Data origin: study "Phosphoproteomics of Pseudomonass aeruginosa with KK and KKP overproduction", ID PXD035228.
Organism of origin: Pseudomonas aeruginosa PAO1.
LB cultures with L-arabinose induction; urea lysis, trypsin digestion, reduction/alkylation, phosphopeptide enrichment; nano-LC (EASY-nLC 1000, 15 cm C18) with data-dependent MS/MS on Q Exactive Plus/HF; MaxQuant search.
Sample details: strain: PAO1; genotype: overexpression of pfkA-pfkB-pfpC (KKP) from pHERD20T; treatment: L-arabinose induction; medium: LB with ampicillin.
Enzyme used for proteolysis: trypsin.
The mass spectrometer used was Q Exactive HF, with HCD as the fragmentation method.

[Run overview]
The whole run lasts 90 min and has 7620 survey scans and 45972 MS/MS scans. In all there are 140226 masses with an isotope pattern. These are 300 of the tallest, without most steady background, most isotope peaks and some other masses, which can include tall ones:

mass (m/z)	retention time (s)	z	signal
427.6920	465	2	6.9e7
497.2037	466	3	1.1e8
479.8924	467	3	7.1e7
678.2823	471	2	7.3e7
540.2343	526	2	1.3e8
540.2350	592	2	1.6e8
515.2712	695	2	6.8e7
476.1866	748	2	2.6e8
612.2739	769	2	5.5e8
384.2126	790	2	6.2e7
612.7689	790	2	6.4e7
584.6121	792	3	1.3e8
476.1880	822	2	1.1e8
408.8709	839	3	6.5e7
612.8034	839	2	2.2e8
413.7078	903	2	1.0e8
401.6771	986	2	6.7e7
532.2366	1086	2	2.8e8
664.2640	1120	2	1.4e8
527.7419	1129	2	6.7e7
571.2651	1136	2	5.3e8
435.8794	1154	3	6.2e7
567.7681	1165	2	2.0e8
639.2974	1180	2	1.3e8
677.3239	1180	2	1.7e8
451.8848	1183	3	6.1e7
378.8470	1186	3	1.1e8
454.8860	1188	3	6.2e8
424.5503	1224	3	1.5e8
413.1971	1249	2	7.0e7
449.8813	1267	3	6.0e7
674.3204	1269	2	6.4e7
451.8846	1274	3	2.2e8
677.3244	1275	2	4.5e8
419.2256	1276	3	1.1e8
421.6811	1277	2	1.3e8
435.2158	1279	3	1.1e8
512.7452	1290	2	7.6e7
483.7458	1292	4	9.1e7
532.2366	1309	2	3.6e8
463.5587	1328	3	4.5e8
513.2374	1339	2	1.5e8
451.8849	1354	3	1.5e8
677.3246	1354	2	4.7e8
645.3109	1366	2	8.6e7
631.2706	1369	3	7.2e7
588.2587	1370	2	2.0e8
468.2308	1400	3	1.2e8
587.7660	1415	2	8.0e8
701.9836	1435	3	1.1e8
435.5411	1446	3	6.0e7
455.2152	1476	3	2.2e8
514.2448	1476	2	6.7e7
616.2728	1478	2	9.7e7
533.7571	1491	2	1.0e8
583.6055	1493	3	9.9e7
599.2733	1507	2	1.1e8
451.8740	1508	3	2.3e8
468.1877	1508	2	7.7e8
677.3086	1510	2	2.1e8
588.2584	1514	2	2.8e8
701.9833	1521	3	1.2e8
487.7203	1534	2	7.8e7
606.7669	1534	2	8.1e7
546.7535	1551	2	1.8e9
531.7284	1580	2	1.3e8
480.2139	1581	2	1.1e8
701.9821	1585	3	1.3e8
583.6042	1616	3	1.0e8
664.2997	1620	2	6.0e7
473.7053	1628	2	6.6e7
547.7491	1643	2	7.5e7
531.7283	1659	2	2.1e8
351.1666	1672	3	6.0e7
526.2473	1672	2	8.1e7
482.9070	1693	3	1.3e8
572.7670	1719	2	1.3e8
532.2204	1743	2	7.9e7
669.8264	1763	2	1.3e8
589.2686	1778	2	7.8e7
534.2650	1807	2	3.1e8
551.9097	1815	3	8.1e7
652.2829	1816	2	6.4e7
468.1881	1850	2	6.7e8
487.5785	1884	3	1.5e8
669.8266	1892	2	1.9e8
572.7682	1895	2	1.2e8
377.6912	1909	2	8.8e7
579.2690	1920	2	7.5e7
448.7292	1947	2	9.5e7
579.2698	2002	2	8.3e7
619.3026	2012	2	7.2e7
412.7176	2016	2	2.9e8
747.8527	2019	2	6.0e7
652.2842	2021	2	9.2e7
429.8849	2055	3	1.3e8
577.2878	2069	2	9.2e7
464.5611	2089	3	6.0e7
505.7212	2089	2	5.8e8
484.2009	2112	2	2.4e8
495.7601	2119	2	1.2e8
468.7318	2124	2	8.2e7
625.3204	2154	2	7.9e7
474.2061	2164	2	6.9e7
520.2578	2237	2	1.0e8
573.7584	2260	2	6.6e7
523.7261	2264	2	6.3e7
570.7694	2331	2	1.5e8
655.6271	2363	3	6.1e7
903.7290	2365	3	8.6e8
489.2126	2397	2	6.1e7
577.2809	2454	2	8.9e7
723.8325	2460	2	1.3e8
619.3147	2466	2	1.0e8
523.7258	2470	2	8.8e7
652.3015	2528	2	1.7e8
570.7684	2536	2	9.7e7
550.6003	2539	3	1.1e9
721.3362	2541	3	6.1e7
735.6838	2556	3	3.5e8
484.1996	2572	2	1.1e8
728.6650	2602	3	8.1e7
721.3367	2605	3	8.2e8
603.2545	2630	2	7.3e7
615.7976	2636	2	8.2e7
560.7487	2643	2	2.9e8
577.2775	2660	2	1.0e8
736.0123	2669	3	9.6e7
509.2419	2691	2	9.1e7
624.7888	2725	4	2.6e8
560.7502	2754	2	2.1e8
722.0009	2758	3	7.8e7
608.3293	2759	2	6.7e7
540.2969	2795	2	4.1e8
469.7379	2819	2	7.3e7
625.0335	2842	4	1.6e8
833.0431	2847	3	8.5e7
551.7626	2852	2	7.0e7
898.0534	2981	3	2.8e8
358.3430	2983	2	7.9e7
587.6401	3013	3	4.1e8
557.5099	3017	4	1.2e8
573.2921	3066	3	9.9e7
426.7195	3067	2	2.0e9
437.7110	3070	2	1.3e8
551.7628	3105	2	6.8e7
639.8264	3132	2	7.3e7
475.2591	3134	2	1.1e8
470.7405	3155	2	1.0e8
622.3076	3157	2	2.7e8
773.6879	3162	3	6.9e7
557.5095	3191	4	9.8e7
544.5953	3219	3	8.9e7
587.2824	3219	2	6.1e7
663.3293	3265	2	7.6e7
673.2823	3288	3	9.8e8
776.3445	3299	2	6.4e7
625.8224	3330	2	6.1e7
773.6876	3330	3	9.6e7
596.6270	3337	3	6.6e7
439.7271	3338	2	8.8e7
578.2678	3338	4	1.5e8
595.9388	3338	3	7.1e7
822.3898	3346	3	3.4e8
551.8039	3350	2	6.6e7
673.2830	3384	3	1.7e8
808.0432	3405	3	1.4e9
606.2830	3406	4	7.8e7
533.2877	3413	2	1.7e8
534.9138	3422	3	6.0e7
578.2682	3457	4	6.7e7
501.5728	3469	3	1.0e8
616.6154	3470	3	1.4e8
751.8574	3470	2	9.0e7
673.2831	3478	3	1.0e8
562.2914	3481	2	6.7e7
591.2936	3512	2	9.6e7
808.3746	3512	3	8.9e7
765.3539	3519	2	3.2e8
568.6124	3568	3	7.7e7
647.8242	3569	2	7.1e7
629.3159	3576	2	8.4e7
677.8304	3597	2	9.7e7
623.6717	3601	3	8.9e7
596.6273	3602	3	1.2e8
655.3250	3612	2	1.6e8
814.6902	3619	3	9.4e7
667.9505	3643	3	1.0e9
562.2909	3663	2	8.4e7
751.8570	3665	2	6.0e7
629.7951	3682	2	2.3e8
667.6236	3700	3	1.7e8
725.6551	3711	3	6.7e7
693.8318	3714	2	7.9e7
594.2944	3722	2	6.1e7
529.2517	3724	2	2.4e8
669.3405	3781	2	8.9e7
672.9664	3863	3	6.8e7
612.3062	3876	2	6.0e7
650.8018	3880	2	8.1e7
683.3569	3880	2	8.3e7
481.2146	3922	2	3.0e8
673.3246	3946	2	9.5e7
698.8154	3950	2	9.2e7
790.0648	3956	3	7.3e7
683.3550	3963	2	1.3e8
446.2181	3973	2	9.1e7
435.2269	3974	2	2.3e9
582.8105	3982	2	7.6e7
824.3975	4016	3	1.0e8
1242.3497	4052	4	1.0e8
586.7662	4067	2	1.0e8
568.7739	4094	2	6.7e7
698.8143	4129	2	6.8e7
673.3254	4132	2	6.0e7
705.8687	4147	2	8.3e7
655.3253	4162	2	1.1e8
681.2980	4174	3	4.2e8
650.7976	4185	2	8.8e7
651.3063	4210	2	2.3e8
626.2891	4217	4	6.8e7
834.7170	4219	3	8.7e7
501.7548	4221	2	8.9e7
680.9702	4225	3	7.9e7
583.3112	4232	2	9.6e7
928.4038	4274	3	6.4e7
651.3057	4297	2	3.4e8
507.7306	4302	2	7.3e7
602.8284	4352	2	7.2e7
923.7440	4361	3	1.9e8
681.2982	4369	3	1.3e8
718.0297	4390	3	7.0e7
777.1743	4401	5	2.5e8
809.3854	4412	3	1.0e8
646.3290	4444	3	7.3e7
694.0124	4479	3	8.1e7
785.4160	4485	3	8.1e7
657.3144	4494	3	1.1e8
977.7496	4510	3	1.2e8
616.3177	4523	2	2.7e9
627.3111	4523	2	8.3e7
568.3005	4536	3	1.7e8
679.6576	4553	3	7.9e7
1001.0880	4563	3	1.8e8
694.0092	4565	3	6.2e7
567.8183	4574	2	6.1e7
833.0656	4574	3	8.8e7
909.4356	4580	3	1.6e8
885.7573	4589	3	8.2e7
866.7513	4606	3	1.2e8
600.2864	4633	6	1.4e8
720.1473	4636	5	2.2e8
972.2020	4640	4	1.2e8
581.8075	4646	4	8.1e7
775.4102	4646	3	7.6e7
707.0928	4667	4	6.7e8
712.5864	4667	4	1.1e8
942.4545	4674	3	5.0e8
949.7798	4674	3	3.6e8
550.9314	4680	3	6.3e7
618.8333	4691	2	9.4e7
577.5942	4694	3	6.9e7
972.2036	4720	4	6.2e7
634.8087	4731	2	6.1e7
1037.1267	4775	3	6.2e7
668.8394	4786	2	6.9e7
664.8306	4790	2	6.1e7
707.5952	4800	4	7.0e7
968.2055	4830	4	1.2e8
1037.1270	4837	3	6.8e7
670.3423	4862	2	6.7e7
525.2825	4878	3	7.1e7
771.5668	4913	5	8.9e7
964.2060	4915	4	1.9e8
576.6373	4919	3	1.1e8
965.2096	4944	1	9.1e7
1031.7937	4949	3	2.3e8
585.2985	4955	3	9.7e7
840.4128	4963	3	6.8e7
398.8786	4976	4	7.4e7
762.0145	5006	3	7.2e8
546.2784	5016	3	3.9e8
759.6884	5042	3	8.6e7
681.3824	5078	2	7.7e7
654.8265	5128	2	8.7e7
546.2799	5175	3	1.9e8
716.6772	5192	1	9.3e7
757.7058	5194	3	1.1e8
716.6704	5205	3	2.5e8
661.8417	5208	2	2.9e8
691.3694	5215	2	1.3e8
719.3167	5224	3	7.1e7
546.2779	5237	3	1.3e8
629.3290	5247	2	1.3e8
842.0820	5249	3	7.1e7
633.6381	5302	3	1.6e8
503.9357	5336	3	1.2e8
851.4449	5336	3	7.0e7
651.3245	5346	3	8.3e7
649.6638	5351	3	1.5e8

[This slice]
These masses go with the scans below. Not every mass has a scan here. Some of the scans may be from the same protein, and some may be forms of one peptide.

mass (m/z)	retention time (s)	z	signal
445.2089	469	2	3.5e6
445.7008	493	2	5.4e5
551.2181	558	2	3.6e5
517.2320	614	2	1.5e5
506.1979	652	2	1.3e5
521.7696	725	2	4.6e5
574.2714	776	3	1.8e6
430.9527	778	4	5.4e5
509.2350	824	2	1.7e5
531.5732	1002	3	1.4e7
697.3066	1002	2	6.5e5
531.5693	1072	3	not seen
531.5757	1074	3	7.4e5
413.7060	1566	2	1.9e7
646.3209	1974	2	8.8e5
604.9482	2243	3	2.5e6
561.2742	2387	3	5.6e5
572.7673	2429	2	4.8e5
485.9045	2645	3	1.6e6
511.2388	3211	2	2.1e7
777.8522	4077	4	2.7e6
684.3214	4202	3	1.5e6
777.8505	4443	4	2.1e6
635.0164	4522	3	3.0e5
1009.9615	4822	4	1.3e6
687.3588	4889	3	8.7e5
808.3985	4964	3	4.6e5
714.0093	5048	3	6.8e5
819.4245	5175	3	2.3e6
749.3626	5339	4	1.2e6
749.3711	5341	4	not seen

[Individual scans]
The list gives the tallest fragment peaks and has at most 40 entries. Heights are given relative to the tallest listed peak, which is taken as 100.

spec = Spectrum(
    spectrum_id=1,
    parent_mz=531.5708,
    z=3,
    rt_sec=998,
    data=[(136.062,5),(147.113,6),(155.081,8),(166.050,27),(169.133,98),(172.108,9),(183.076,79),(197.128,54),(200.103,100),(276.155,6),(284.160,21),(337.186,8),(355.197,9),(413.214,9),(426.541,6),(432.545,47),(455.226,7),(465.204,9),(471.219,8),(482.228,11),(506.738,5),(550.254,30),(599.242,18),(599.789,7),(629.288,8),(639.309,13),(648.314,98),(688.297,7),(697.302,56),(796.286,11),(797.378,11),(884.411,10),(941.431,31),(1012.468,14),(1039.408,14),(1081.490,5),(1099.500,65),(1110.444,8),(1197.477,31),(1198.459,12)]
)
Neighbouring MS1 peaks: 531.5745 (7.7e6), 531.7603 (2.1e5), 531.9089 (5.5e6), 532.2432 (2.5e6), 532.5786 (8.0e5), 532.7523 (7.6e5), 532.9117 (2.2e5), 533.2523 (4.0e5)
Peptide candidates:
- AQPVSAGSVS[+79.9663]SEHEK, probability 0.90
Annotated peaks:
ion	m/z
y1	147.113
PV-CO internal	169.133
a2	172.108
b2-NH3	183.076
PV internal	197.128
b2	200.103
y2	276.155
PVS internal	284.160
PVSA internal	355.197
y3	413.214
y13 3+	465.204
y9-H3PO4 2+	471.219
y10-H3PO4 2+	506.738
y11-H3PO4 2+	550.254
y11 2+	599.242
y12-H3PO4 2+	599.789
y5	629.288
y13-H3PO4 2+	648.314
y13-H2O 2+	688.297
y13 2+	697.302
y6	796.286
y7-H3PO4	797.378
y8-H3PO4	884.411
y9-H3PO4	941.431
y10-H3PO4	1012.468
y9	1039.408
y11-H3PO4	1099.500
y10	1110.444
y11	1197.477

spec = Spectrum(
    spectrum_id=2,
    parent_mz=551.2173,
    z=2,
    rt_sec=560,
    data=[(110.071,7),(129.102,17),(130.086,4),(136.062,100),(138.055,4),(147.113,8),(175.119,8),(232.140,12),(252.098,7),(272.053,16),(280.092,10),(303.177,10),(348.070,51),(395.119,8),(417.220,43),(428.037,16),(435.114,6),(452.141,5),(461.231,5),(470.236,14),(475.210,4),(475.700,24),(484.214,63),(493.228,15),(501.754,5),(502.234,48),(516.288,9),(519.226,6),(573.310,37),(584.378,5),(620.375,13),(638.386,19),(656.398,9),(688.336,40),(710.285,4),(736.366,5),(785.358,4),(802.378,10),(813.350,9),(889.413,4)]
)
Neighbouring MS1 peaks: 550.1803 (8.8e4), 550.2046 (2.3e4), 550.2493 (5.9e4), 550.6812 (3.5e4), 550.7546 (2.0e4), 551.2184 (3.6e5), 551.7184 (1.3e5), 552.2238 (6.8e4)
Peptide candidates:
- MS[+79.9663]NDGVNAGR at M+1, probability 0.99
Annotated peaks:
ion	m/z
y1	175.119
y2	232.140
y3	303.177
y4	417.220
y5	516.288
y6	573.310
y7	688.336
y8-NH3	785.358
y8	802.378

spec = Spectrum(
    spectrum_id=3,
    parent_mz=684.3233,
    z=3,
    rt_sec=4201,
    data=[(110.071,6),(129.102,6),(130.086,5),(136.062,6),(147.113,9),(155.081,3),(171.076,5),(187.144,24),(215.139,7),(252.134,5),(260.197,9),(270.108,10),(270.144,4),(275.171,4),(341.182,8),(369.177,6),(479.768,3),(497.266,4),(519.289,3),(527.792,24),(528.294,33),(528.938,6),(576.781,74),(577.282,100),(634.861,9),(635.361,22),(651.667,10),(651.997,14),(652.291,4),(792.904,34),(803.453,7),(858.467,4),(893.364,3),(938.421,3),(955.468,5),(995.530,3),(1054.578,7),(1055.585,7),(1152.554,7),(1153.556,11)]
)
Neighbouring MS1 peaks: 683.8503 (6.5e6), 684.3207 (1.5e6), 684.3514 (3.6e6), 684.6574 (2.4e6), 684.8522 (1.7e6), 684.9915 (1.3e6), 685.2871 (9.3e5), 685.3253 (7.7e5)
Peptide candidates:
- AT[+79.9663]DVPTYVEHGAADLGVAGK, probability 0.90
Annotated peaks:
ion	m/z
imm H	110.071
y1-H2O	129.102
y1-NH3	130.086
y1	147.113
b2-H3PO4	155.081
b3-H3PO4	270.108
y3	275.171
b4-H3PO4	369.177
p-H3PO4 3+	651.667
p-H3PO4 3+ iso1	651.997
y16 2+	792.904
y10	858.467
y11	995.530

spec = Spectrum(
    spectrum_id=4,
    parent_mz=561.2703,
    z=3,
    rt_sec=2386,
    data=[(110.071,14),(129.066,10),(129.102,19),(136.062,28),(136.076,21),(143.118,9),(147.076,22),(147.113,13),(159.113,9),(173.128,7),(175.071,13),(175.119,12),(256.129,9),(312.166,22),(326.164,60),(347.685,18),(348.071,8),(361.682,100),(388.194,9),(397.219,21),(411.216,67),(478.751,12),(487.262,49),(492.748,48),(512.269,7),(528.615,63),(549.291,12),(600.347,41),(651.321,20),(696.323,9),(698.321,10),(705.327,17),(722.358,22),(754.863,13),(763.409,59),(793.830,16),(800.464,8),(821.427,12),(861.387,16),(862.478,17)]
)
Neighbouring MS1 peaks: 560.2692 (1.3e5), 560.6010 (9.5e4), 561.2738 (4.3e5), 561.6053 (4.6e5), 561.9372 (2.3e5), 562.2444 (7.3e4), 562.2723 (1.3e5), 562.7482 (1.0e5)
Peptide candidates:
- LRDEHAVYLVS[+79.9663]SGR, probability 0.55
- LRDEHAVYLVSS[+79.9663]GR, probability 0.40
The doubt is over which residue is modified.
Annotated peaks for the leading candidate:
ion	m/z
imm H	110.071
imm Y	136.076
y1	175.119
b5 2+	326.164
b6 2+	361.682
y4-H3PO4	388.194
b7 2+	411.216
y5-H3PO4	487.262
b8 2+	492.748
p-H3PO4 3+	528.615
b9 2+	549.291
y6-H3PO4	600.347
b5	651.321
y6	698.321
b6-NH3	705.327
b6	722.358
y7-H3PO4	763.409
b7	821.427
y7	861.387
y8-H3PO4	862.478

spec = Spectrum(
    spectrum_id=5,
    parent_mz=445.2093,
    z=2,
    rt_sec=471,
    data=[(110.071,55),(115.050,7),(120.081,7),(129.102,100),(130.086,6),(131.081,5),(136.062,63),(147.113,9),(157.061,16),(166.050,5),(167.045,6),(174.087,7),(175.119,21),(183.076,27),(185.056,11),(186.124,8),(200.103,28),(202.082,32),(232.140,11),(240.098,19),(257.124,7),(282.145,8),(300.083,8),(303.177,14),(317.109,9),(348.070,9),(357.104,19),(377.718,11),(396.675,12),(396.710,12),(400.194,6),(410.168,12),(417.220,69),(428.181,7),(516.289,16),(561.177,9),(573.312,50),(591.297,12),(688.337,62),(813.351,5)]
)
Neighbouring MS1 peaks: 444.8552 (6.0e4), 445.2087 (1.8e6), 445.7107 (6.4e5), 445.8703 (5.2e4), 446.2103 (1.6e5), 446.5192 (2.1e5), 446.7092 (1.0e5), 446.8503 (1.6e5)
Peptide candidates:
- SNDGVNAGR, probability 0.99
Annotated peaks:
ion	m/z
a2	174.087
y1	175.119
b2-NH3	185.056
b2	202.082
y2	232.140
b3-NH3	300.083
y3	303.177
b3	317.109
b4-NH3	357.104
y4-NH3	400.194
y4	417.220
y5	516.289
y6	573.312
y7	688.337

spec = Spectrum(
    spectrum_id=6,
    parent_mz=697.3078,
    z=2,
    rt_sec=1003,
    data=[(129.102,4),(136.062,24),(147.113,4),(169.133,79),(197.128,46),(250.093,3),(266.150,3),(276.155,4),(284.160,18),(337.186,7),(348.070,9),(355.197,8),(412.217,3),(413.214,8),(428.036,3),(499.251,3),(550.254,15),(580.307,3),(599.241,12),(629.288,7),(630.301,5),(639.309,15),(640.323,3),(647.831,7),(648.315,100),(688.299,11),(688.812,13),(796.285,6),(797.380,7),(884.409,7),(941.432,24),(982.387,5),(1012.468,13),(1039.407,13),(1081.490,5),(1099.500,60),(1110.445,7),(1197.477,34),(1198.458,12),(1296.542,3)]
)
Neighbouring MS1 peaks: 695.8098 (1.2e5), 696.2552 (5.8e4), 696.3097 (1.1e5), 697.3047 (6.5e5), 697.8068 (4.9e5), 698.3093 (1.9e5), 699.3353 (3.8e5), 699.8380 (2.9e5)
Relative to scan 1, this peptide measures about 199.09 Da lighter. The two peak together, so the shorter may have broken off the longer in the ion source. Shared peaks include scan 1's y2, y3, y5, y6, y9, y10, y11 and y11 2+.
Peptide candidates:
- PVSAGSVS[+79.9663]SEHEK, probability 0.95
Annotated peaks:
ion	m/z
y1-H2O	129.102
y1	147.113
a2	169.133
b2	197.128
b3-H2O	266.150
y2	276.155
b3	284.160
b4-H2O	337.186
b4	355.197
b5	412.217
y3	413.214
b6	499.251
y11-H3PO4 2+	550.254
b7-H2O	580.307
y11 2+	599.241
y5	629.288
p-H3PO4 2+	648.315
p-H2O 2+	688.299
y6	796.285
y7-H3PO4	797.380
y8-H3PO4	884.409
y9-H3PO4	941.432
y8	982.387
y10-H3PO4	1012.468
y9	1039.407
y11-H3PO4	1099.500
y10	1110.445
y11	1197.477
y12	1296.542

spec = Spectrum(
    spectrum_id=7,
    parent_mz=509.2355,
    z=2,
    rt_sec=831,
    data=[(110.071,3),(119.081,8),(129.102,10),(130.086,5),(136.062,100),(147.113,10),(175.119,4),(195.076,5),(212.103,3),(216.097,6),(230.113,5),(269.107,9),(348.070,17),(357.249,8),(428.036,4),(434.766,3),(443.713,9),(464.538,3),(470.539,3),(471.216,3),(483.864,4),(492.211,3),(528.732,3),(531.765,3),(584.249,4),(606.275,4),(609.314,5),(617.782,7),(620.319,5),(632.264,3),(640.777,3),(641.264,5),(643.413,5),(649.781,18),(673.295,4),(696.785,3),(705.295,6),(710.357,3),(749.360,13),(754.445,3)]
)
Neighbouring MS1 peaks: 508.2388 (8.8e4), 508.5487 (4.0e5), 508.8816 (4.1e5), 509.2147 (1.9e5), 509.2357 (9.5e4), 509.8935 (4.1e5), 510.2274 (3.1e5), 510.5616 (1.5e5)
Peptide candidates:
- MHESVMQR, probability 0.90
Annotated peaks:
ion	m/z
imm H	110.071
y1	175.119
b2	269.107
y7 2+	443.713
b5	584.249
y5	620.319
y6	749.360

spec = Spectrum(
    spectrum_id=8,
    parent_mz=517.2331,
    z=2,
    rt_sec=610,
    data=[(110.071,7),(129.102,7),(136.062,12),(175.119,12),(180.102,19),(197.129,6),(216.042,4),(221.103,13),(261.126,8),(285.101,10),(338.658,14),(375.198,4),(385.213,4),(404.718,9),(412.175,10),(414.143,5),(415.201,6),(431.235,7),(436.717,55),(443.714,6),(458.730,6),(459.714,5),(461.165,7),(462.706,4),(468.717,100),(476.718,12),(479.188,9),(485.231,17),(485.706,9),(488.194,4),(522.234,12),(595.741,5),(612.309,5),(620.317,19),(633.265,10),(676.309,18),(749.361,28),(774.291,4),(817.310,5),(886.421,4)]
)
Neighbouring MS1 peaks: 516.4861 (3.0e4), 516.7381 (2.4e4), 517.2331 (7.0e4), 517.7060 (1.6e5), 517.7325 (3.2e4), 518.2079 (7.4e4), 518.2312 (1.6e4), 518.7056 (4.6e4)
Against scan 7, the neutral mass is about 16.00 Da heavier. The peaks in common include scan 7's y1, y5, y6 and y7 2+. Moved by the same mass: that scan's b2 to 285.101.
Peptide candidates:
- M[+15.9949]HESVMQR, probability 0.98
Annotated peaks:
ion	m/z
imm H	110.071
y1	175.119
b2-CH4SO	221.103
b2	285.101
b3	414.143
y7 2+	443.714
p-CH4SO 2+	485.231
y5	620.317
y6	749.361
y7	886.421

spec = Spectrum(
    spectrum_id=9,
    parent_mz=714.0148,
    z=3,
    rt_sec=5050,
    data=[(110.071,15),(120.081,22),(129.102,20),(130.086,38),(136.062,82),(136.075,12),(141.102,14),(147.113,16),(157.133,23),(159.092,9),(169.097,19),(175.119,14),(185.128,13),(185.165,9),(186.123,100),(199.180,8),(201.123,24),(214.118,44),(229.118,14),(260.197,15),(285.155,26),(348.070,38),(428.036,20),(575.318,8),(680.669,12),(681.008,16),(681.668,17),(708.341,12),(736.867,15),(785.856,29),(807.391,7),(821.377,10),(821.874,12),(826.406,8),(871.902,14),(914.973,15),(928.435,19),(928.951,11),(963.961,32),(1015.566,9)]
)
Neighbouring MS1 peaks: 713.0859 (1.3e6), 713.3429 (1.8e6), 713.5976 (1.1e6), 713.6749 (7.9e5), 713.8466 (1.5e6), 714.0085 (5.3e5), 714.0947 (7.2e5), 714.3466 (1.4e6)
Peptide candidates:
- NVALTAPYFHS[+79.9663]GQVWELK, probability 0.90
Annotated peaks:
ion	m/z
imm H	110.071
imm F	120.081
y1-H2O	129.102
y1-NH3	130.086
imm Y	136.075
AP-CO internal	141.102
y1	147.113
AL-CO internal	157.133
imm W	159.092
AP internal	169.097
AL internal	185.128
a2	186.123
b2	214.118
y2	260.197
b3	285.155
y4	575.318
p-NH3 3+	708.341
y12-H3PO4 2+	736.867
y12 2+	785.856
y13 2+	821.377
y13 2+ iso1	821.874
y14 2+	871.902
y16-H3PO4 2+	914.973
y15 2+	928.435
y16 2+	963.961

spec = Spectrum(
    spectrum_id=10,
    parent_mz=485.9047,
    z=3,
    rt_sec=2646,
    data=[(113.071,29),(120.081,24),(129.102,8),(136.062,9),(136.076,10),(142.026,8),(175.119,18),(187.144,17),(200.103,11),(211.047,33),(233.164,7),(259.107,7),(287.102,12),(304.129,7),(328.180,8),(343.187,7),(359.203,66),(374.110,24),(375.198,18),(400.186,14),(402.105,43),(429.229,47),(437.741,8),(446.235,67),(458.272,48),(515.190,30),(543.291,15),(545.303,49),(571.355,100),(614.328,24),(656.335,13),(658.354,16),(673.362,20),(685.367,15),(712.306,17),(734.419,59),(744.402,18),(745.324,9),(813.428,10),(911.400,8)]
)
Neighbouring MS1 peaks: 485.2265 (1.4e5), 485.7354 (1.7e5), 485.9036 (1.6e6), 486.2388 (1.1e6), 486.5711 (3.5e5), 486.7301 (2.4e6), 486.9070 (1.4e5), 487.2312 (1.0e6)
Peptide candidates:
- KST[+79.9663]PFAAQVAAER, probability 0.60
- KS[+79.9663]TPFAAQVAAER, probability 0.40
The doubt is over which residue is modified.
Annotated peaks for the leading candidate:
ion	m/z
imm F	120.081
y1	175.119
y6-H2O 2+	328.180
b7-H3PO4 2+	343.187
y3	375.198
y4	446.235
b5-H3PO4	543.291
y5	545.303
b6-H3PO4	614.328
y6-NH3	656.335
y6	673.362
b7-H3PO4	685.367
b6	712.306
y7	744.402
b8-H3PO4	813.428
b8	911.400

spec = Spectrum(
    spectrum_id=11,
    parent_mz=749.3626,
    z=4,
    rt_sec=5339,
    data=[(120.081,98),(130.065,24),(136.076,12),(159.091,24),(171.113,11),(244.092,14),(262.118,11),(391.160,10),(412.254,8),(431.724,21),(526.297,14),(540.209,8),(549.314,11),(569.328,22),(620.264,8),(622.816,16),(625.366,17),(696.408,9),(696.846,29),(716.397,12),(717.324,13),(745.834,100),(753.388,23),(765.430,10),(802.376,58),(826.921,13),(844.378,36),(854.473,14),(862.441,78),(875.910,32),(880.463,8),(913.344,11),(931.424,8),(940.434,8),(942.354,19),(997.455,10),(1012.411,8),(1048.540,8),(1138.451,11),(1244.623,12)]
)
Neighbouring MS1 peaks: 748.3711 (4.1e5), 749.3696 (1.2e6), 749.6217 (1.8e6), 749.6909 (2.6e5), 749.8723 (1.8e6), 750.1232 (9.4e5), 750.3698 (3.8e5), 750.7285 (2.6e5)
Peptide candidates:
- VALQNVASAFNEFLGLQLHPSS[+79.9663]TEEGR, probability 0.35
- VALQNVASAFNEFLGLQLHPSST[+79.9663]EEGR, probability 0.35
- VALQNVASAFNEFLGLQLHPS[+79.9663]STEEGR, probability 0.30
The doubt is over which residue is modified.
Annotated peaks for the leading candidate:
ion	m/z
imm F	120.081
b2	171.113
NE internal	244.092
FN internal	262.118
FNE internal	391.160
b4	412.254
b5	526.297
y9 2+	540.209
b6	625.366
b7	696.408
y13-H3PO4 2+	696.846
y12 2+	717.324
y13 2+	745.834
y14-H3PO4 2+	753.388
b8-H2O	765.430
y14 2+	802.376
y15-H3PO4 2+	826.921
y8-H3PO4	844.378
b9	854.473
y15 2+	875.910
y16-H2O 2+	931.424
y16 2+	940.434
y8	942.354
y17 2+	997.455
b12	1244.623

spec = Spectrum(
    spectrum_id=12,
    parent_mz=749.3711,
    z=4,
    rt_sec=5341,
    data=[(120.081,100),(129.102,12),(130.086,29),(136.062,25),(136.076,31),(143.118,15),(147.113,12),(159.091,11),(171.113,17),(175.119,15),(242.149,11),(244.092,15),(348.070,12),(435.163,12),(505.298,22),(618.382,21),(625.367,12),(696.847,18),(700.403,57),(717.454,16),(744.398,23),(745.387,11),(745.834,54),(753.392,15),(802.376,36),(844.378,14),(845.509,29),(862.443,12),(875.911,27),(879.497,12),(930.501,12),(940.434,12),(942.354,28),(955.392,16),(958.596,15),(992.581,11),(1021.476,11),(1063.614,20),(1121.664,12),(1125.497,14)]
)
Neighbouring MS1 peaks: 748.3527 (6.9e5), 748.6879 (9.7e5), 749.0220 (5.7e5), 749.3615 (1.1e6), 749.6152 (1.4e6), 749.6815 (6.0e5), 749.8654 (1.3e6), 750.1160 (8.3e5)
Peptide candidates:
- VALQNVASAFNEFLGLQLHPSS[+79.9663]TEEGR, probability 0.35
- VALQNVASAFNEFLGLQLHPSST[+79.9663]EEGR, probability 0.30
- VALQNVASAFNEFLGLQLHPS[+79.9663]STEEGR, probability 0.20
The doubt is over which residue is modified.
Annotated peaks for the leading candidate:
ion	m/z
imm F	120.081
a2	143.118
b2	171.113
y1	175.119
LQ internal	242.149
NE internal	244.092
b6	625.367
y13-H3PO4 2+	696.847
y13 2+	745.834
y14-H3PO4 2+	753.392
y14 2+	802.376
y8-H3PO4	844.378
y15 2+	875.911
y16 2+	940.434
y8	942.354

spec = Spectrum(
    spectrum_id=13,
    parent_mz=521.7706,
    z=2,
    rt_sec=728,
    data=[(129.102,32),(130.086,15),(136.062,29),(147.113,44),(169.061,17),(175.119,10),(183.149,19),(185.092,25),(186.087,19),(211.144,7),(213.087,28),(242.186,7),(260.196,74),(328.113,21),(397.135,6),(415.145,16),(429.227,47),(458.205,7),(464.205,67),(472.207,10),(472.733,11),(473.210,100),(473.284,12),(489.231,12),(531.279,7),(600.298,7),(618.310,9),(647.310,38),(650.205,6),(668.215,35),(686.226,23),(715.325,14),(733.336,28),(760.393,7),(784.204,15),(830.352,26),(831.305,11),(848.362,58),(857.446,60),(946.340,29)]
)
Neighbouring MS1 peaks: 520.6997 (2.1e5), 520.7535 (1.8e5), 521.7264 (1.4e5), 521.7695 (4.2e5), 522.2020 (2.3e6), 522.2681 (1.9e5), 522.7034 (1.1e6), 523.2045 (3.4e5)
Peptide candidates:
- GQPISEQQR, probability 0.98
Annotated peaks:
ion	m/z
b2-NH3	169.061
y1	175.119
b2	186.087
y7 2+	429.227
y5	647.310
y6	760.393
y7	857.446

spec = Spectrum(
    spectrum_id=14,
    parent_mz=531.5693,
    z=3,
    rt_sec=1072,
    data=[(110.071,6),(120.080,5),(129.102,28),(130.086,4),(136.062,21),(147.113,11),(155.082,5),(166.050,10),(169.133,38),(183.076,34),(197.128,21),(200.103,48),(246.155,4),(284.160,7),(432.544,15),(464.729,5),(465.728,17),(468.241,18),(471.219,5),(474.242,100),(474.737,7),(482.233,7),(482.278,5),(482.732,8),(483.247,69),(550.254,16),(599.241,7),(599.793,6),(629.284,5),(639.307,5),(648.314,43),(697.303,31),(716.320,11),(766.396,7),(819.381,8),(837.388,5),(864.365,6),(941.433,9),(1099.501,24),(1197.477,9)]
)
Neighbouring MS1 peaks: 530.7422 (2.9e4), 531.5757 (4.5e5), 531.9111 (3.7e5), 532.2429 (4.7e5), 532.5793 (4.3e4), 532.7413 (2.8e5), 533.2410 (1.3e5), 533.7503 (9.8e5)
Same precursor as scan 1. A modification may sit on another residue here, which would move the fragments between the two sites. The peaks in common include scan 1's b2, y1, y5, y11, y11 2+ and y13 2+.
Peptide candidates:
- AQPVSAGS[+79.9663]VSSEHEK, probability 0.95
Annotated peaks:
ion	m/z
imm H	110.071
y1-H2O	129.102
y1-NH3	130.086
y1	147.113
PV-CO internal	169.133
b2-NH3	183.076
PV internal	197.128
b2	200.103
PVS internal	284.160
y9-H3PO4 2+	471.219
y11-H3PO4 2+	550.254
y11 2+	599.241
y12-H3PO4 2+	599.793
y5	629.284
y13-H3PO4 2+	648.314
y13 2+	697.303
y6	716.320
y9-H3PO4	941.433
y11-H3PO4	1099.501
y11	1197.477

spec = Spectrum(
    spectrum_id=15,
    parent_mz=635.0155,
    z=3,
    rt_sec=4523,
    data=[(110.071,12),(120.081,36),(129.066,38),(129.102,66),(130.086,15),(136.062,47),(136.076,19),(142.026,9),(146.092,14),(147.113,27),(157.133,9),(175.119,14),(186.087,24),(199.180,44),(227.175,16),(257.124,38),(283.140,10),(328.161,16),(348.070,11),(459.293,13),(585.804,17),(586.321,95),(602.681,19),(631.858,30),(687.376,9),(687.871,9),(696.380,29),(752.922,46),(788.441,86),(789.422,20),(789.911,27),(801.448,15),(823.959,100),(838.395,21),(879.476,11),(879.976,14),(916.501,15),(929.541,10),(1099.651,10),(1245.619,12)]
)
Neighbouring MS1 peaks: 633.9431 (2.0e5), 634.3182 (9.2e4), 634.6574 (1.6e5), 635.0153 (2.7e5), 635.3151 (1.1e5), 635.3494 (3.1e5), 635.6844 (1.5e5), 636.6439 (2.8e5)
Peptide candidates:
- AGQAALEYGLKNLDVNVK, probability 0.99
Annotated peaks:
ion	m/z
b2	129.066
y1-H2O	129.102
y1-NH3	130.086
imm Y	136.076
y1	147.113
GQ internal	186.087
b3	257.124
b4	328.161
y4	459.293
y11 2+	631.858
y12-H2O 2+	687.376
y12-NH3 2+	687.871
y12 2+	696.380
y13 2+	752.922
y14 2+	788.441
y7	801.448
y15 2+	823.959
y16-NH3 2+	879.476
y16-NH3 2+ iso1	879.976
y17 2+	916.501
y8	929.541
y10	1099.651

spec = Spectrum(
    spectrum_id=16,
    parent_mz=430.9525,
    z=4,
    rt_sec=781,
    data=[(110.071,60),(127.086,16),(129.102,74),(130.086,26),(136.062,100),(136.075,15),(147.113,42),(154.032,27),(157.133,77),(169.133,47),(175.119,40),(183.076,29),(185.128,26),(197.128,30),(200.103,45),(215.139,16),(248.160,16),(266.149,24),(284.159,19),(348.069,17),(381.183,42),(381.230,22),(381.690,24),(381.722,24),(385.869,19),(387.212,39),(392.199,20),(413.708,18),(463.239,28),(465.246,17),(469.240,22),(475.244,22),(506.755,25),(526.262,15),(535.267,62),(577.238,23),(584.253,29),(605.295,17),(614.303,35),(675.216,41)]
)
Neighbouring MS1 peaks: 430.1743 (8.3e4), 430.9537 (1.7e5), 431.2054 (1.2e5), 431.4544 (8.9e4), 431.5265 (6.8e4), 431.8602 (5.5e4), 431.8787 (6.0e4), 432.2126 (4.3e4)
Peptide candidates:
- AQPVSAGSVS[+79.9663]SEHEKK, probability 0.70
- AQPVSAGSVSS[+79.9663]EHEKK, probability 0.15
The doubt is over which residue is modified.
Annotated peaks for the leading candidate:
ion	m/z
imm H	110.071
y1-H2O	129.102
y1-NH3	130.086
y1	147.113
b2-NH3	183.076
b2	200.103
PVS-H2O internal	266.149
PVS internal	284.159
y7-H3PO4 2+	413.708
y8-H3PO4 2+	463.239
b5-H2O	465.246
y9-H3PO4 2+	506.755
y10-H3PO4 2+	535.267
y10 2+	584.253
y12-H3PO4 2+	614.303

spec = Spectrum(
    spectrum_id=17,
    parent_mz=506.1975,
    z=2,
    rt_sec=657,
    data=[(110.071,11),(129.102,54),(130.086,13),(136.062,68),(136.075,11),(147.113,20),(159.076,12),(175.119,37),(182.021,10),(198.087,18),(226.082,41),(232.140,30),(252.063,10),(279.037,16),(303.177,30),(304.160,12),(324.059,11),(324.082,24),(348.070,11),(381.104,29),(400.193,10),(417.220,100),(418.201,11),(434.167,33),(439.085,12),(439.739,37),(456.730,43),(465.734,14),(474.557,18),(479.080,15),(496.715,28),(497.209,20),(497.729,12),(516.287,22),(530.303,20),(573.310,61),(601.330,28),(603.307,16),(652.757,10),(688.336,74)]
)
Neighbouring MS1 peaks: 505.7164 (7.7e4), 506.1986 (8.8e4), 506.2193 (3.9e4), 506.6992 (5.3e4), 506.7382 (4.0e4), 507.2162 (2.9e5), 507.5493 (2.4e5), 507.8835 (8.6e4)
Relative to scan 5, this peptide measures about 121.98 Da heavier. The peaks in common include scan 5's y1, y2, y3, y4, y5, y6 and y7. Moved by the same mass: that scan's b2 to 324.059, b3 to 439.085.
Peptide candidates:
- [+42.0106]-S[+79.9663]NDGVNAGR, probability 0.99
Annotated peaks:
ion	m/z
y1	175.119
a1	182.021
b2-H3PO4	226.082
y2	232.140
y3	303.177
b2	324.059
y4-NH3	400.193
y4	417.220
b3	439.085
b4-NH3	479.080
y5	516.287
y6	573.310
y7	688.336

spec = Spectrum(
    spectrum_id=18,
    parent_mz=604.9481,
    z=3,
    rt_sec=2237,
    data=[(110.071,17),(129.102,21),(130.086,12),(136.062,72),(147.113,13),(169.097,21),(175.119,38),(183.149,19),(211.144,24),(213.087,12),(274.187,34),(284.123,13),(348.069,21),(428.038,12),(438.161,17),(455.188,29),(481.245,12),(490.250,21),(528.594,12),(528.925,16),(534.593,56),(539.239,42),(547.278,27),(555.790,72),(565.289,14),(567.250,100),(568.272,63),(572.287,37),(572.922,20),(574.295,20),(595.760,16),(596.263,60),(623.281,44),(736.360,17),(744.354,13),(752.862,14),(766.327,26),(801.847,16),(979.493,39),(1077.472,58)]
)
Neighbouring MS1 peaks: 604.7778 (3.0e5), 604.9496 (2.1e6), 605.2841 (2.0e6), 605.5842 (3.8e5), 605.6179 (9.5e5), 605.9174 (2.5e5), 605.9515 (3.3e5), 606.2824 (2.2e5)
Peptide candidates:
- LPADGNPAPDVS[+79.9663]HSTVR, probability 0.50
- LPADGNPAPDVSHS[+79.9663]TVR, probability 0.25
- LPADGNPAPDVSHST[+79.9663]VR, probability 0.15
The doubt is over which residue is modified.
Annotated peaks for the leading candidate:
ion	m/z
imm H	110.071
PA internal	169.097
y1	175.119
a2	183.149
b2	211.144
PD internal	213.087
y2	274.187
PAD internal	284.123
PADGN internal	455.188
y9-H3PO4 2+	490.250
y9 2+	539.239
y16 3+	567.250
b6	568.272
p-H3PO4 3+	572.287
y11-H3PO4 2+	574.295
y11 2+	623.281
b8	736.360
y15-H3PO4 2+	752.862
y6	766.327
y15 2+	801.847
y9-H3PO4	979.493
y9	1077.472

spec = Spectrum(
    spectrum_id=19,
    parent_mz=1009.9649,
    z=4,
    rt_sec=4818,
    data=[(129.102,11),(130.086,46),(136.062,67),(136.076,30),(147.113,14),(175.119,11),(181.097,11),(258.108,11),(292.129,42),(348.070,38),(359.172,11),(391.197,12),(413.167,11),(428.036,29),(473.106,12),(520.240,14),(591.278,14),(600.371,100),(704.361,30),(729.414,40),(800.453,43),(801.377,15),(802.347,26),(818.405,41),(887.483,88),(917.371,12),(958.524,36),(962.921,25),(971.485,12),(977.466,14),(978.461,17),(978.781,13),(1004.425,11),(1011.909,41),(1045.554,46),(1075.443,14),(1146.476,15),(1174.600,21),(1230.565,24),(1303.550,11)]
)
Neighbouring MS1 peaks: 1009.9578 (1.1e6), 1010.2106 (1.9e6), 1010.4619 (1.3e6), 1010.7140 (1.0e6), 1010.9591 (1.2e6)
Peptide candidates:
- YQVEAINPEGEPFNPEQHQAMVMEES[+79.9663]ATAEPGSVLK, probability 0.80
- YQVEAINPEGEPFNPEQHQAMVMEESAT[+79.9663]AEPGSVLK, probability 0.05
The doubt is over which residue is modified.
Annotated peaks for the leading candidate:
ion	m/z
y1-H2O	129.102
y1-NH3	130.086
imm Y	136.076
y1	147.113
EQ internal	258.108
b2	292.129
PFN internal	359.172
b3	391.197
PEGE internal	413.167
b4	520.240
b5	591.278
y6	600.371
b6	704.361
y7	729.414
y8	800.453
b7-NH3	801.377
b7	818.405
b11	1230.565

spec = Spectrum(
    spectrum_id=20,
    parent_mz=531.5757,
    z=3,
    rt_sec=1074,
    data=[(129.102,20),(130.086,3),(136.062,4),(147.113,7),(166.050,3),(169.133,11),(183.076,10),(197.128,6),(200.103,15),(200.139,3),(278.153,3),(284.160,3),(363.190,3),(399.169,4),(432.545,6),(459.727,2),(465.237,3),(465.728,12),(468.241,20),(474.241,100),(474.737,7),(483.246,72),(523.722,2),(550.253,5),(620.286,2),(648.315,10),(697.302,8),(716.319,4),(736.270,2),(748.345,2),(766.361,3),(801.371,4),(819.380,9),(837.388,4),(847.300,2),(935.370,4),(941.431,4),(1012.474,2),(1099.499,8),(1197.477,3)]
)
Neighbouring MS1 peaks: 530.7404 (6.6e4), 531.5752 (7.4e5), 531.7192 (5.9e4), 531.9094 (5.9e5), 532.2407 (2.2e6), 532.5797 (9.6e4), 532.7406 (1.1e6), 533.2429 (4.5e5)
Same precursor as scan 1. A modification may sit on another residue here, which would move the fragments between the two sites. Shared peaks include that scan's b2, y1, y11 and y13 2+.
Peptide candidates:
- AQPVSAGS[+79.9663]VSSEHEK, probability 0.60
- AQPVS[+79.9663]AGSVSSEHEK, probability 0.25
The doubt is over which residue is modified.
Annotated peaks for the leading candidate:
ion	m/z
y1-H2O	129.102
y1-NH3	130.086
y1	147.113
b2-NH3	183.076
b2	200.103
PVS internal	284.160
y11-H3PO4 2+	550.253
y13-H3PO4 2+	648.315
y13 2+	697.302
y6	716.319
y9-H3PO4	941.431
y10-H3PO4	1012.474
y11-H3PO4	1099.499
y11	1197.477

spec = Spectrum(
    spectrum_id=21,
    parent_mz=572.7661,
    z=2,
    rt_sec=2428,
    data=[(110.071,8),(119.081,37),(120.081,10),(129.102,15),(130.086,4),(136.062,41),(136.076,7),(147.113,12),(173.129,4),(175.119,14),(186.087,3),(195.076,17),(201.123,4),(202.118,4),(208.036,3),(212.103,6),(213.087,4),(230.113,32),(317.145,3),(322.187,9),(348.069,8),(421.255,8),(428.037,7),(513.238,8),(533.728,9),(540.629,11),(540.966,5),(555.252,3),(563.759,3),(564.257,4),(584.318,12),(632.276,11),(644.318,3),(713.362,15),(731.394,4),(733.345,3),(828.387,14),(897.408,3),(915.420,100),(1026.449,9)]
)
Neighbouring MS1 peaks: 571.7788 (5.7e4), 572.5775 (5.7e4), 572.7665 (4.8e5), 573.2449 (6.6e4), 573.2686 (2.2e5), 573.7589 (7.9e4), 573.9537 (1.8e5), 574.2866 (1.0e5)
Peptide candidates:
- TQSDEYVFR, probability 0.99
Annotated peaks:
ion	m/z
imm F	120.081
imm Y	136.076
y1	175.119
a2	202.118
b2-H2O	212.103
b2-NH3	213.087
b2	230.113
b3	317.145
y2	322.187
y3	421.255
y8-H2O 2+	513.238
p-H2O 2+	563.759
p-NH3 2+	564.257
y4	584.318
y5	713.362
y6	828.387
y7-H2O	897.408
y7	915.420
y8-NH3	1026.449

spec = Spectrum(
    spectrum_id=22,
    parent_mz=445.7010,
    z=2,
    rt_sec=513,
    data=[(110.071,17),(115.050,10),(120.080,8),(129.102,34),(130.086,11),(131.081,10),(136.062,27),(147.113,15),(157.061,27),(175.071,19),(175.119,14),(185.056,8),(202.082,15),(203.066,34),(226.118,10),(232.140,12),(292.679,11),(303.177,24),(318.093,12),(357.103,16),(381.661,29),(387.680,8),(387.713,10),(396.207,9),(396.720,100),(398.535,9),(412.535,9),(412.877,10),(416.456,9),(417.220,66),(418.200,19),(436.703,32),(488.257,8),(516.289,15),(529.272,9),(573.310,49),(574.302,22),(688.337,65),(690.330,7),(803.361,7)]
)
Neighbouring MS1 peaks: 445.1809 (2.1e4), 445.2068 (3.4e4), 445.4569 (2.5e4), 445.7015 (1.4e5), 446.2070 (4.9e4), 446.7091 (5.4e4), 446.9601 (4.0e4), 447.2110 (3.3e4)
Compared with scan 5, this peptide measures about 0.98 Da heavier. The peaks in common include that scan's y1, y2, y3, y4, y5, y6 and y7. Moved by the same mass: scan 5's b2 to 203.066, b3 to 318.093.
Peptide candidates:
- SN[+0.9840]DGVNAGR, probability 0.98
Annotated peaks:
ion	m/z
a2	175.071
y1	175.119
b2-H2O	185.056
b2	203.066
y2	232.140
y3	303.177
b3	318.093
b4-H2O	357.103
y4	417.220
y5	516.289
y6	573.310
y7	688.337
y8	803.361

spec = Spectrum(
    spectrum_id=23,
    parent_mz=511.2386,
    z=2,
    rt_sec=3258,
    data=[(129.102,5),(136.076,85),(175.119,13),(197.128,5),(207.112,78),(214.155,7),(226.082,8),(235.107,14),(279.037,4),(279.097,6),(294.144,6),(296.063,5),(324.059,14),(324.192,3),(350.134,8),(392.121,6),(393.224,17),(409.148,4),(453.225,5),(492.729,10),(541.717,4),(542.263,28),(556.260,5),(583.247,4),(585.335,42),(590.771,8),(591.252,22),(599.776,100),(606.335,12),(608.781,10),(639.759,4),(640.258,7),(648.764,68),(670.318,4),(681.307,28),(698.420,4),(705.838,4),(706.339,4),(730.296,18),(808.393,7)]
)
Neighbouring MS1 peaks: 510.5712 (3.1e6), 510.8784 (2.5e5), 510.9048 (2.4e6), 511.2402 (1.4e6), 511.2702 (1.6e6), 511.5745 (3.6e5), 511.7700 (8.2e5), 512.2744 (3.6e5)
Peptide candidates:
- [+42.0106]-S[+79.9663]NIPAELR, probability 0.45
Annotated peaks:
ion	m/z
y1	175.119
b2-H3PO4	226.082
a2	296.063
b2	324.059
a3	409.148
y5	585.335
y6	698.420

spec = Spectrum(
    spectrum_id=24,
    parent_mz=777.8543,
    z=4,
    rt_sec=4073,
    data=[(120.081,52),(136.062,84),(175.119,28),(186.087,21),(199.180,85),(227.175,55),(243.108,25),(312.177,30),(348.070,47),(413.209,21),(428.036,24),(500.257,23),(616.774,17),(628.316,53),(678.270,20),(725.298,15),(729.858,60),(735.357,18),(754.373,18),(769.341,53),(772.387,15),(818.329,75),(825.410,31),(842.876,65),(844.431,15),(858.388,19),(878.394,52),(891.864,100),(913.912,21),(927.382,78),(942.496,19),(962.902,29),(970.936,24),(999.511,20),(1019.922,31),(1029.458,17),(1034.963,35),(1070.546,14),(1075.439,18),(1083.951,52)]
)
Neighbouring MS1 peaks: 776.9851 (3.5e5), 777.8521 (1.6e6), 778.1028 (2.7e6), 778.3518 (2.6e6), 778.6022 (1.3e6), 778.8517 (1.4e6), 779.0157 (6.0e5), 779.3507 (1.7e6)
Peptide candidates:
- LLSEGGGGTAVGANAAFGEIDYQHDGQT[+79.9663]HR, probability 0.90
Annotated peaks:
ion	m/z
imm F	120.081
y1	175.119
AN internal	186.087
a2	199.180
b2	227.175
GAN internal	243.108
y2	312.177
y5	678.270
y11 2+	725.298
b9-H2O	754.373
y13-H3PO4 2+	769.341
b9	772.387
y13 2+	818.329
b10-H2O	825.410
y14-H3PO4 2+	842.876
y15-H3PO4 2+	878.394
y14 2+	891.864
y16-H3PO4 2+	913.912
y15 2+	927.382
b11	942.496
y16 2+	962.902
y17-H3PO4 2+	970.936
b12	999.511
y17 2+	1019.922
y19-H3PO4 2+	1034.963
b13	1070.546
y19-NH3 2+	1075.439
y19 2+	1083.951

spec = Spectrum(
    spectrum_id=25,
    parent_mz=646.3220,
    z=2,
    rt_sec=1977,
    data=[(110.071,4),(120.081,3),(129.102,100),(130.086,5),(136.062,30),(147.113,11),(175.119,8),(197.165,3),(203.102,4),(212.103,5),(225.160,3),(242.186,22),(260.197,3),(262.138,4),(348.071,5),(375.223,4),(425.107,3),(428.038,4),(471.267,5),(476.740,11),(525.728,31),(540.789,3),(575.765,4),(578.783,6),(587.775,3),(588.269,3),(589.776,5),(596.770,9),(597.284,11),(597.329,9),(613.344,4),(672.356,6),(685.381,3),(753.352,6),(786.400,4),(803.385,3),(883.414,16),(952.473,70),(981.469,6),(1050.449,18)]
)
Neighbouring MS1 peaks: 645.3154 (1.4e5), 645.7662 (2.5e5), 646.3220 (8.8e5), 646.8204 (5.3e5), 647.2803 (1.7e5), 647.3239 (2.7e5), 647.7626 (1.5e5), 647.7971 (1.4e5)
Peptide candidates:
- LKPS[+79.9663]NPAELDK, probability 0.95
Annotated peaks:
ion	m/z
y1-H2O	129.102
y1-NH3	130.086
y1	147.113
NP internal	212.103
b2-NH3	225.160
b2	242.186
y2	262.138
y3	375.223
y9-H3PO4 2+	476.740
y9 2+	525.728
y10-H3PO4 2+	540.789
y10 2+	589.776
p-H3PO4 2+	597.329
y6	672.356
y7	786.400
y9-H3PO4	952.473
y9	1050.449

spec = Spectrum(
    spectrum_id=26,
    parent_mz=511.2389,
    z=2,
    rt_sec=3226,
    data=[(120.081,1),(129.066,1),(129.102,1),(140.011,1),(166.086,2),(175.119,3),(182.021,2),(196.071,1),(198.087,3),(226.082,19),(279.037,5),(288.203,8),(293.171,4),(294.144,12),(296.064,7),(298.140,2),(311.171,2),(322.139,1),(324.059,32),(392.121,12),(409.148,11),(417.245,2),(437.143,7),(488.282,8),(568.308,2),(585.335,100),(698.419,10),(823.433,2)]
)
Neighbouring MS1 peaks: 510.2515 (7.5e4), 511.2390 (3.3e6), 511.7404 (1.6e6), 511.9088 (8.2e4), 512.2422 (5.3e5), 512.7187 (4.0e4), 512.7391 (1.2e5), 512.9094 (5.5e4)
Peptide candidates:
- [+42.0106]-S[+79.9663]NIPAELR, probability 0.95
Annotated peaks:
ion	m/z
y1	175.119
a1	182.021
b2-H3PO4	226.082
y2	288.203
y5 2+	293.171
a2	296.064
PAE internal	298.140
b2	324.059
a3	409.148
y3	417.245
b3	437.143
y4	488.282
y5-NH3	568.308
y5	585.335
y6	698.419

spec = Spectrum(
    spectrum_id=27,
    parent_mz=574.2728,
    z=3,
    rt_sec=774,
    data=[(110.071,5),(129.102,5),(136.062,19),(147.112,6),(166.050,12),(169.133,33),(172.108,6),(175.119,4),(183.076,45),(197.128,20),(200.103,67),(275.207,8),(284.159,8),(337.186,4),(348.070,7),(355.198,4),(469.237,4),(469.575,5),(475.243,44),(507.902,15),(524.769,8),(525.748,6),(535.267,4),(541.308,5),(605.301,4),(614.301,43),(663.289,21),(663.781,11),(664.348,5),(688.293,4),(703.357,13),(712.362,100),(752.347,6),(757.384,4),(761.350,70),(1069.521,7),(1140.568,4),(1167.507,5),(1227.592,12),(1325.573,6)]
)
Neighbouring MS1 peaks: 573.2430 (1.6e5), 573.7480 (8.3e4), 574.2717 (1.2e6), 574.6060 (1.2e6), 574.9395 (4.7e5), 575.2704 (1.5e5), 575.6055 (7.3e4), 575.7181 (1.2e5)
Against scan 1, this peptide measures about 128.11 Da heavier. Recurring here: that scan's b2 and y1. Shifted by that mass, divided by the ion's charge: scan 1's y3 to 541.308 (y4 here), y5 to 757.384 (y6 here), y9 to 1167.507 (y10 here), y11 to 1325.573 (y12 here), y11 2+ to 663.289 (y12 2+ here).
Peptide candidates:
- AQPVSAGSVS[+79.9663]SEHEKK, probability 0.55
- AQPVSAGS[+79.9663]VSSEHEKK, probability 0.40
The doubt is over which residue is modified.
Annotated peaks for the leading candidate:
ion	m/z
imm H	110.071
y1-H2O	129.102
y1	147.112
PV-CO internal	169.133
a2	172.108
b2-NH3	183.076
PV internal	197.128
b2	200.103
y2	275.207
PVS internal	284.159
PVSA internal	355.198
y14 3+	507.902
y10-H3PO4 2+	535.267
y4	541.308
y12-H3PO4 2+	614.301
y12 2+	663.289
y14-H3PO4 2+	712.362
y14-H2O 2+	752.347
y6	757.384
y14 2+	761.350
y10-H3PO4	1069.521
y11-H3PO4	1140.568
y10	1167.507
y12-H3PO4	1227.592
y12	1325.573

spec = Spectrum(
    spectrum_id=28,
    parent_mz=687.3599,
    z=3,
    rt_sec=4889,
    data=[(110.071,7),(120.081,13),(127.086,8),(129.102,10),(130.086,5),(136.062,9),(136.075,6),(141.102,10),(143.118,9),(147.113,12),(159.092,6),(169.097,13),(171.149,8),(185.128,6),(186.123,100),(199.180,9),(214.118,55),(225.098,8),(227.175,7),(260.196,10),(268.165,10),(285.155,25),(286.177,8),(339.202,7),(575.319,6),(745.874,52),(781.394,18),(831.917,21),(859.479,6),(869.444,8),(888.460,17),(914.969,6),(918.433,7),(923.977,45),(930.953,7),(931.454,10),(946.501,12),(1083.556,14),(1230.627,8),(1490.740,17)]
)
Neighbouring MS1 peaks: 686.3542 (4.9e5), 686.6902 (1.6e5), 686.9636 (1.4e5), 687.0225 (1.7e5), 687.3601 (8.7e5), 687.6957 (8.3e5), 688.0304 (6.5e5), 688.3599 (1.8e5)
Against scan 9, the neutral mass is about 79.96 Da lighter. The peaks in common include scan 9's b2, b3, y1, y2 and y4. Shifted by that mass, divided by the ion's charge: scan 9's y12 2+ to 745.874, y13 2+ to 781.394, y14 2+ to 831.917, y15 2+ to 888.460, y16 2+ to 923.977.
Peptide candidates:
- NVALTAPYFHSGQVWELK, probability 0.99
Annotated peaks:
ion	m/z
imm H	110.071
imm F	120.081
y1-H2O	129.102
y1-NH3	130.086
imm Y	136.075
AP-CO internal	141.102
y1	147.113
imm W	159.092
AP internal	169.097
AL internal	185.128
a2	186.123
b2	214.118
HS internal	225.098
y2	260.196
ALT-H2O internal	268.165
b3	285.155
ALT internal	286.177
y4	575.319
y12 2+	745.874
y13 2+	781.394
y14 2+	831.917
y15 2+	888.460
y16-H2O 2+	914.969
y16 2+	923.977
y8	946.501
y9	1083.556
y10	1230.627
y12	1490.740

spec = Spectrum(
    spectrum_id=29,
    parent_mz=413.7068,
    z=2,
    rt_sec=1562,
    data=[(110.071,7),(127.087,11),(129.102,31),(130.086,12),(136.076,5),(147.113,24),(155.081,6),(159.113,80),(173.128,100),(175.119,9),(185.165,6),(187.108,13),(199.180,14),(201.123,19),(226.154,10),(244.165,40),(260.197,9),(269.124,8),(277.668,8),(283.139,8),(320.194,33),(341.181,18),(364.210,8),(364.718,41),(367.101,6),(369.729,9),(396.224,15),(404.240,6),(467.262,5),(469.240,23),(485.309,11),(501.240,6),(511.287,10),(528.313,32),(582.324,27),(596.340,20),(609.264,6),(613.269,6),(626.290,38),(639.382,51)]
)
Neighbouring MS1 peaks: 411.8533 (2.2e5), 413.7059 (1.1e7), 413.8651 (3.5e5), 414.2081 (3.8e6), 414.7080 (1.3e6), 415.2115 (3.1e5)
Peptide candidates: unidentified

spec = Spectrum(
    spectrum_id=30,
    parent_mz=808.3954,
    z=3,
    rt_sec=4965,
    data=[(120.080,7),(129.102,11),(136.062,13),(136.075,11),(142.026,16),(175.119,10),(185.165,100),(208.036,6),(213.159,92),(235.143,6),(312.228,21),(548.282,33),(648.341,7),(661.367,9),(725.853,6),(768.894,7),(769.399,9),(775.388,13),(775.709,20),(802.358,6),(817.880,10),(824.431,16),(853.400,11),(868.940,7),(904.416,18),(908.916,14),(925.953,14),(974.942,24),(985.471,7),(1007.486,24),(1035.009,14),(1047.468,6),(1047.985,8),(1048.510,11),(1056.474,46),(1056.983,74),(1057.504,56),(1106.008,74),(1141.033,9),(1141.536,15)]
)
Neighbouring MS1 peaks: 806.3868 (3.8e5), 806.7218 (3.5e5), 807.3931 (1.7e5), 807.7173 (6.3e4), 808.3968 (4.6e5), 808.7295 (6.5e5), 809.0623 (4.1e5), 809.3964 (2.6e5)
Peptide candidates:
- VIVYDQAGTT[+79.9663]RDSIYIPFER, probability 0.40
- VIVYDQAGT[+79.9663]TRDSIYIPFER, probability 0.35
- VIVYDQAGTTRDS[+79.9663]IYIPFER, probability 0.20
The doubt is over which residue is modified.
Annotated peaks for the leading candidate:
ion	m/z
imm F	120.080
imm Y	136.075
y1	175.119
a2	185.165
b2	213.159
b3	312.228
y4	548.282
y10 2+	648.341
y5	661.367
y13-H3PO4 2+	768.894
y13-H3PO4 2+ iso1	769.399
y13 2+	817.880
y6	824.431
y14 2+	853.400
y15-NH3 2+	908.916
y16-H3PO4 2+	925.953
y16 2+	974.942
y17-H3PO4 2+	1007.486
y17-H2O 2+	1047.468
y17 2+	1056.474
y17 2+ iso1	1056.983
y18 2+	1106.008

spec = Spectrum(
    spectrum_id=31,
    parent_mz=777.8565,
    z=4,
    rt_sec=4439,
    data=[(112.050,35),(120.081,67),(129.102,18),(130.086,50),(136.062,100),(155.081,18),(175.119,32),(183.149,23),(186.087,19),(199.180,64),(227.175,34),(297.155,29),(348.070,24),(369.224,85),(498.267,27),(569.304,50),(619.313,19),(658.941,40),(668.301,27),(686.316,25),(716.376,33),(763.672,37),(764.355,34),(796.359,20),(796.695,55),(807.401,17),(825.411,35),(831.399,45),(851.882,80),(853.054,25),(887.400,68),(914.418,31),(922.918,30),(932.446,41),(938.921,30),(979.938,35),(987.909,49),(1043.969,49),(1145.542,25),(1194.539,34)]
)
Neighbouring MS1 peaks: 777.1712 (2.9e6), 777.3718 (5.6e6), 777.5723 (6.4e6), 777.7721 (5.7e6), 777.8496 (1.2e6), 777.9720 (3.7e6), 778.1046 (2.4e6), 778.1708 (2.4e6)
Peptide candidates:
- LLS[+79.9663]EGGGGTAVGANAAFGEIDYQHDGQTHR, probability 0.45
- LLSEGGGGT[+79.9663]AVGANAAFGEIDYQHDGQTHR, probability 0.40
The doubt is over which residue is modified.
Annotated peaks for the leading candidate:
ion	m/z
imm F	120.081
y1	175.119
a2	199.180
b2	227.175
b10-H3PO4	825.411
y14 2+	851.882
y15 2+	887.400
y16 2+	922.918
y17 2+	979.938
y19 2+	1043.969

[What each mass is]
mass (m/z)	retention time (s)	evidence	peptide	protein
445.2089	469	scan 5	SNDGVNAGR	Ubiquinol-cytochrome c reductase iron-sulfur subunit (Q9HVY4)
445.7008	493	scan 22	SN[+0.9840]DGVNAGR	Ubiquinol-cytochrome c reductase iron-sulfur subunit (Q9HVY4)
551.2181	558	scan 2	MS[+79.9663]NDGVNAGR at M+1	Ubiquinol-cytochrome c reductase iron-sulfur subunit (Q9HVY4)
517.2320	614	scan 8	M[+15.9949]HESVMQR	sucA
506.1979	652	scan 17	[+42.0106]-S[+79.9663]NDGVNAGR	Ubiquinol-cytochrome c reductase iron-sulfur subunit (Q9HVY4)
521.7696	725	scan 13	GQPISEQQR	ccpA
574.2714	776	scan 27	AQPVSAGSVS[+79.9663]SEHEKK (site uncertain)	sucA
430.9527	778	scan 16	AQPVSAGSVS[+79.9663]SEHEKK (site uncertain)	sucA
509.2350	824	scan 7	MHESVMQR	sucA
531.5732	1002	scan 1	AQPVSAGSVS[+79.9663]SEHEK	sucA
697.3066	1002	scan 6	PVSAGSVS[+79.9663]SEHEK	sucA
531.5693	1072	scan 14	AQPVSAGS[+79.9663]VSSEHEK	sucA
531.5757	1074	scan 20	AQPVSAGS[+79.9663]VSSEHEK (site uncertain)	sucA
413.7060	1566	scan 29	not assigned	-
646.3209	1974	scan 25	LKPS[+79.9663]NPAELDK	gcvH2
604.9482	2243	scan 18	LPADGNPAPDVS[+79.9663]HSTVR (site uncertain)	sucA
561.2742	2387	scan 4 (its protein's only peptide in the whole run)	LRDEHAVYLVS[+79.9663]SGR (site uncertain)	phhC (rests on one peptide)
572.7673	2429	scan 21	TQSDEYVFR	ccpA
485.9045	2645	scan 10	KST[+79.9663]PFAAQVAAER (site uncertain)	rpsK
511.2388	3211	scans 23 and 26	[+42.0106]-S[+79.9663]NIPAELR	gcvH2
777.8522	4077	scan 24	LLSEGGGGTAVGANAAFGEIDYQHDGQT[+79.9663]HR	acnA
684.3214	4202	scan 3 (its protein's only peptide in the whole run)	AT[+79.9663]DVPTYVEHGAADLGVAGK	hisG (rests on one peptide)
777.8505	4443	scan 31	LLS[+79.9663]EGGGGTAVGANAAFGEIDYQHDGQTHR (site uncertain)	acnA
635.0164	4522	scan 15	AGQAALEYGLKNLDVNVK	rpsK
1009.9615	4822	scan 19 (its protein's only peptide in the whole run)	YQVEAINPEGEPFNPEQHQAMVMEES[+79.9663]ATAEPGSVLK (site uncertain)	grpE (rests on one peptide)
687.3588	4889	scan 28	NVALTAPYFHSGQVWELK	ccpA
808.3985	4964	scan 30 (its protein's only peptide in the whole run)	VIVYDQAGTT[+79.9663]RDSIYIPFER (site uncertain)	der (rests on one peptide)
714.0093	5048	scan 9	NVALTAPYFHS[+79.9663]GQVWELK	ccpA
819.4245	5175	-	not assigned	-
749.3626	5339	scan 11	VALQNVASAFNEFLGLQLHPSS[+79.9663]TEEGR (site uncertain)	acnA
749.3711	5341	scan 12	VALQNVASAFNEFLGLQLHPSS[+79.9663]TEEGR (site uncertain)	acnA

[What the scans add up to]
- Scans 1, 6, 7, 8, 14, 16, 18, 20 and 27: 5 peptides of 2-oxoglutarate dehydrogenase E1 component (sucA, Q9I3D3). These scans cover residues 1-8, 48-64 and 77-92 of its 943 residues.
- Scans 2, 5, 17 and 22: 2 peptides of Ubiquinol-cytochrome c reductase iron-sulfur subunit (PA4431, Q9HVY4). These scans cover residues 1-10 of its 197 residues.
- Scans 9, 13, 21 and 28: 3 peptides of Cytochrome c551 peroxidase (ccpA, P14532). These scans cover residues 46-54, 261-269 and 275-292 of its 346 residues.
- Scans 10 and 15: 2 peptides of Small ribosomal subunit protein uS11 (rpsK, Q9HWF8). These scans cover residues 57-87 of its 129 residues.
- Scans 11, 12, 24 and 31: 2 peptides of Aconitate hydratase A (acnA, Q9I3F5). These scans cover residues 384-440 of its 910 residues.
- Scans 25 and 26: 2 peptides of Glycine cleavage system H protein 2 (gcvH2, Q9HTX6). These scans cover residues 2-9 and 104-114 of its 129 residues. Scan 23 may belong here too.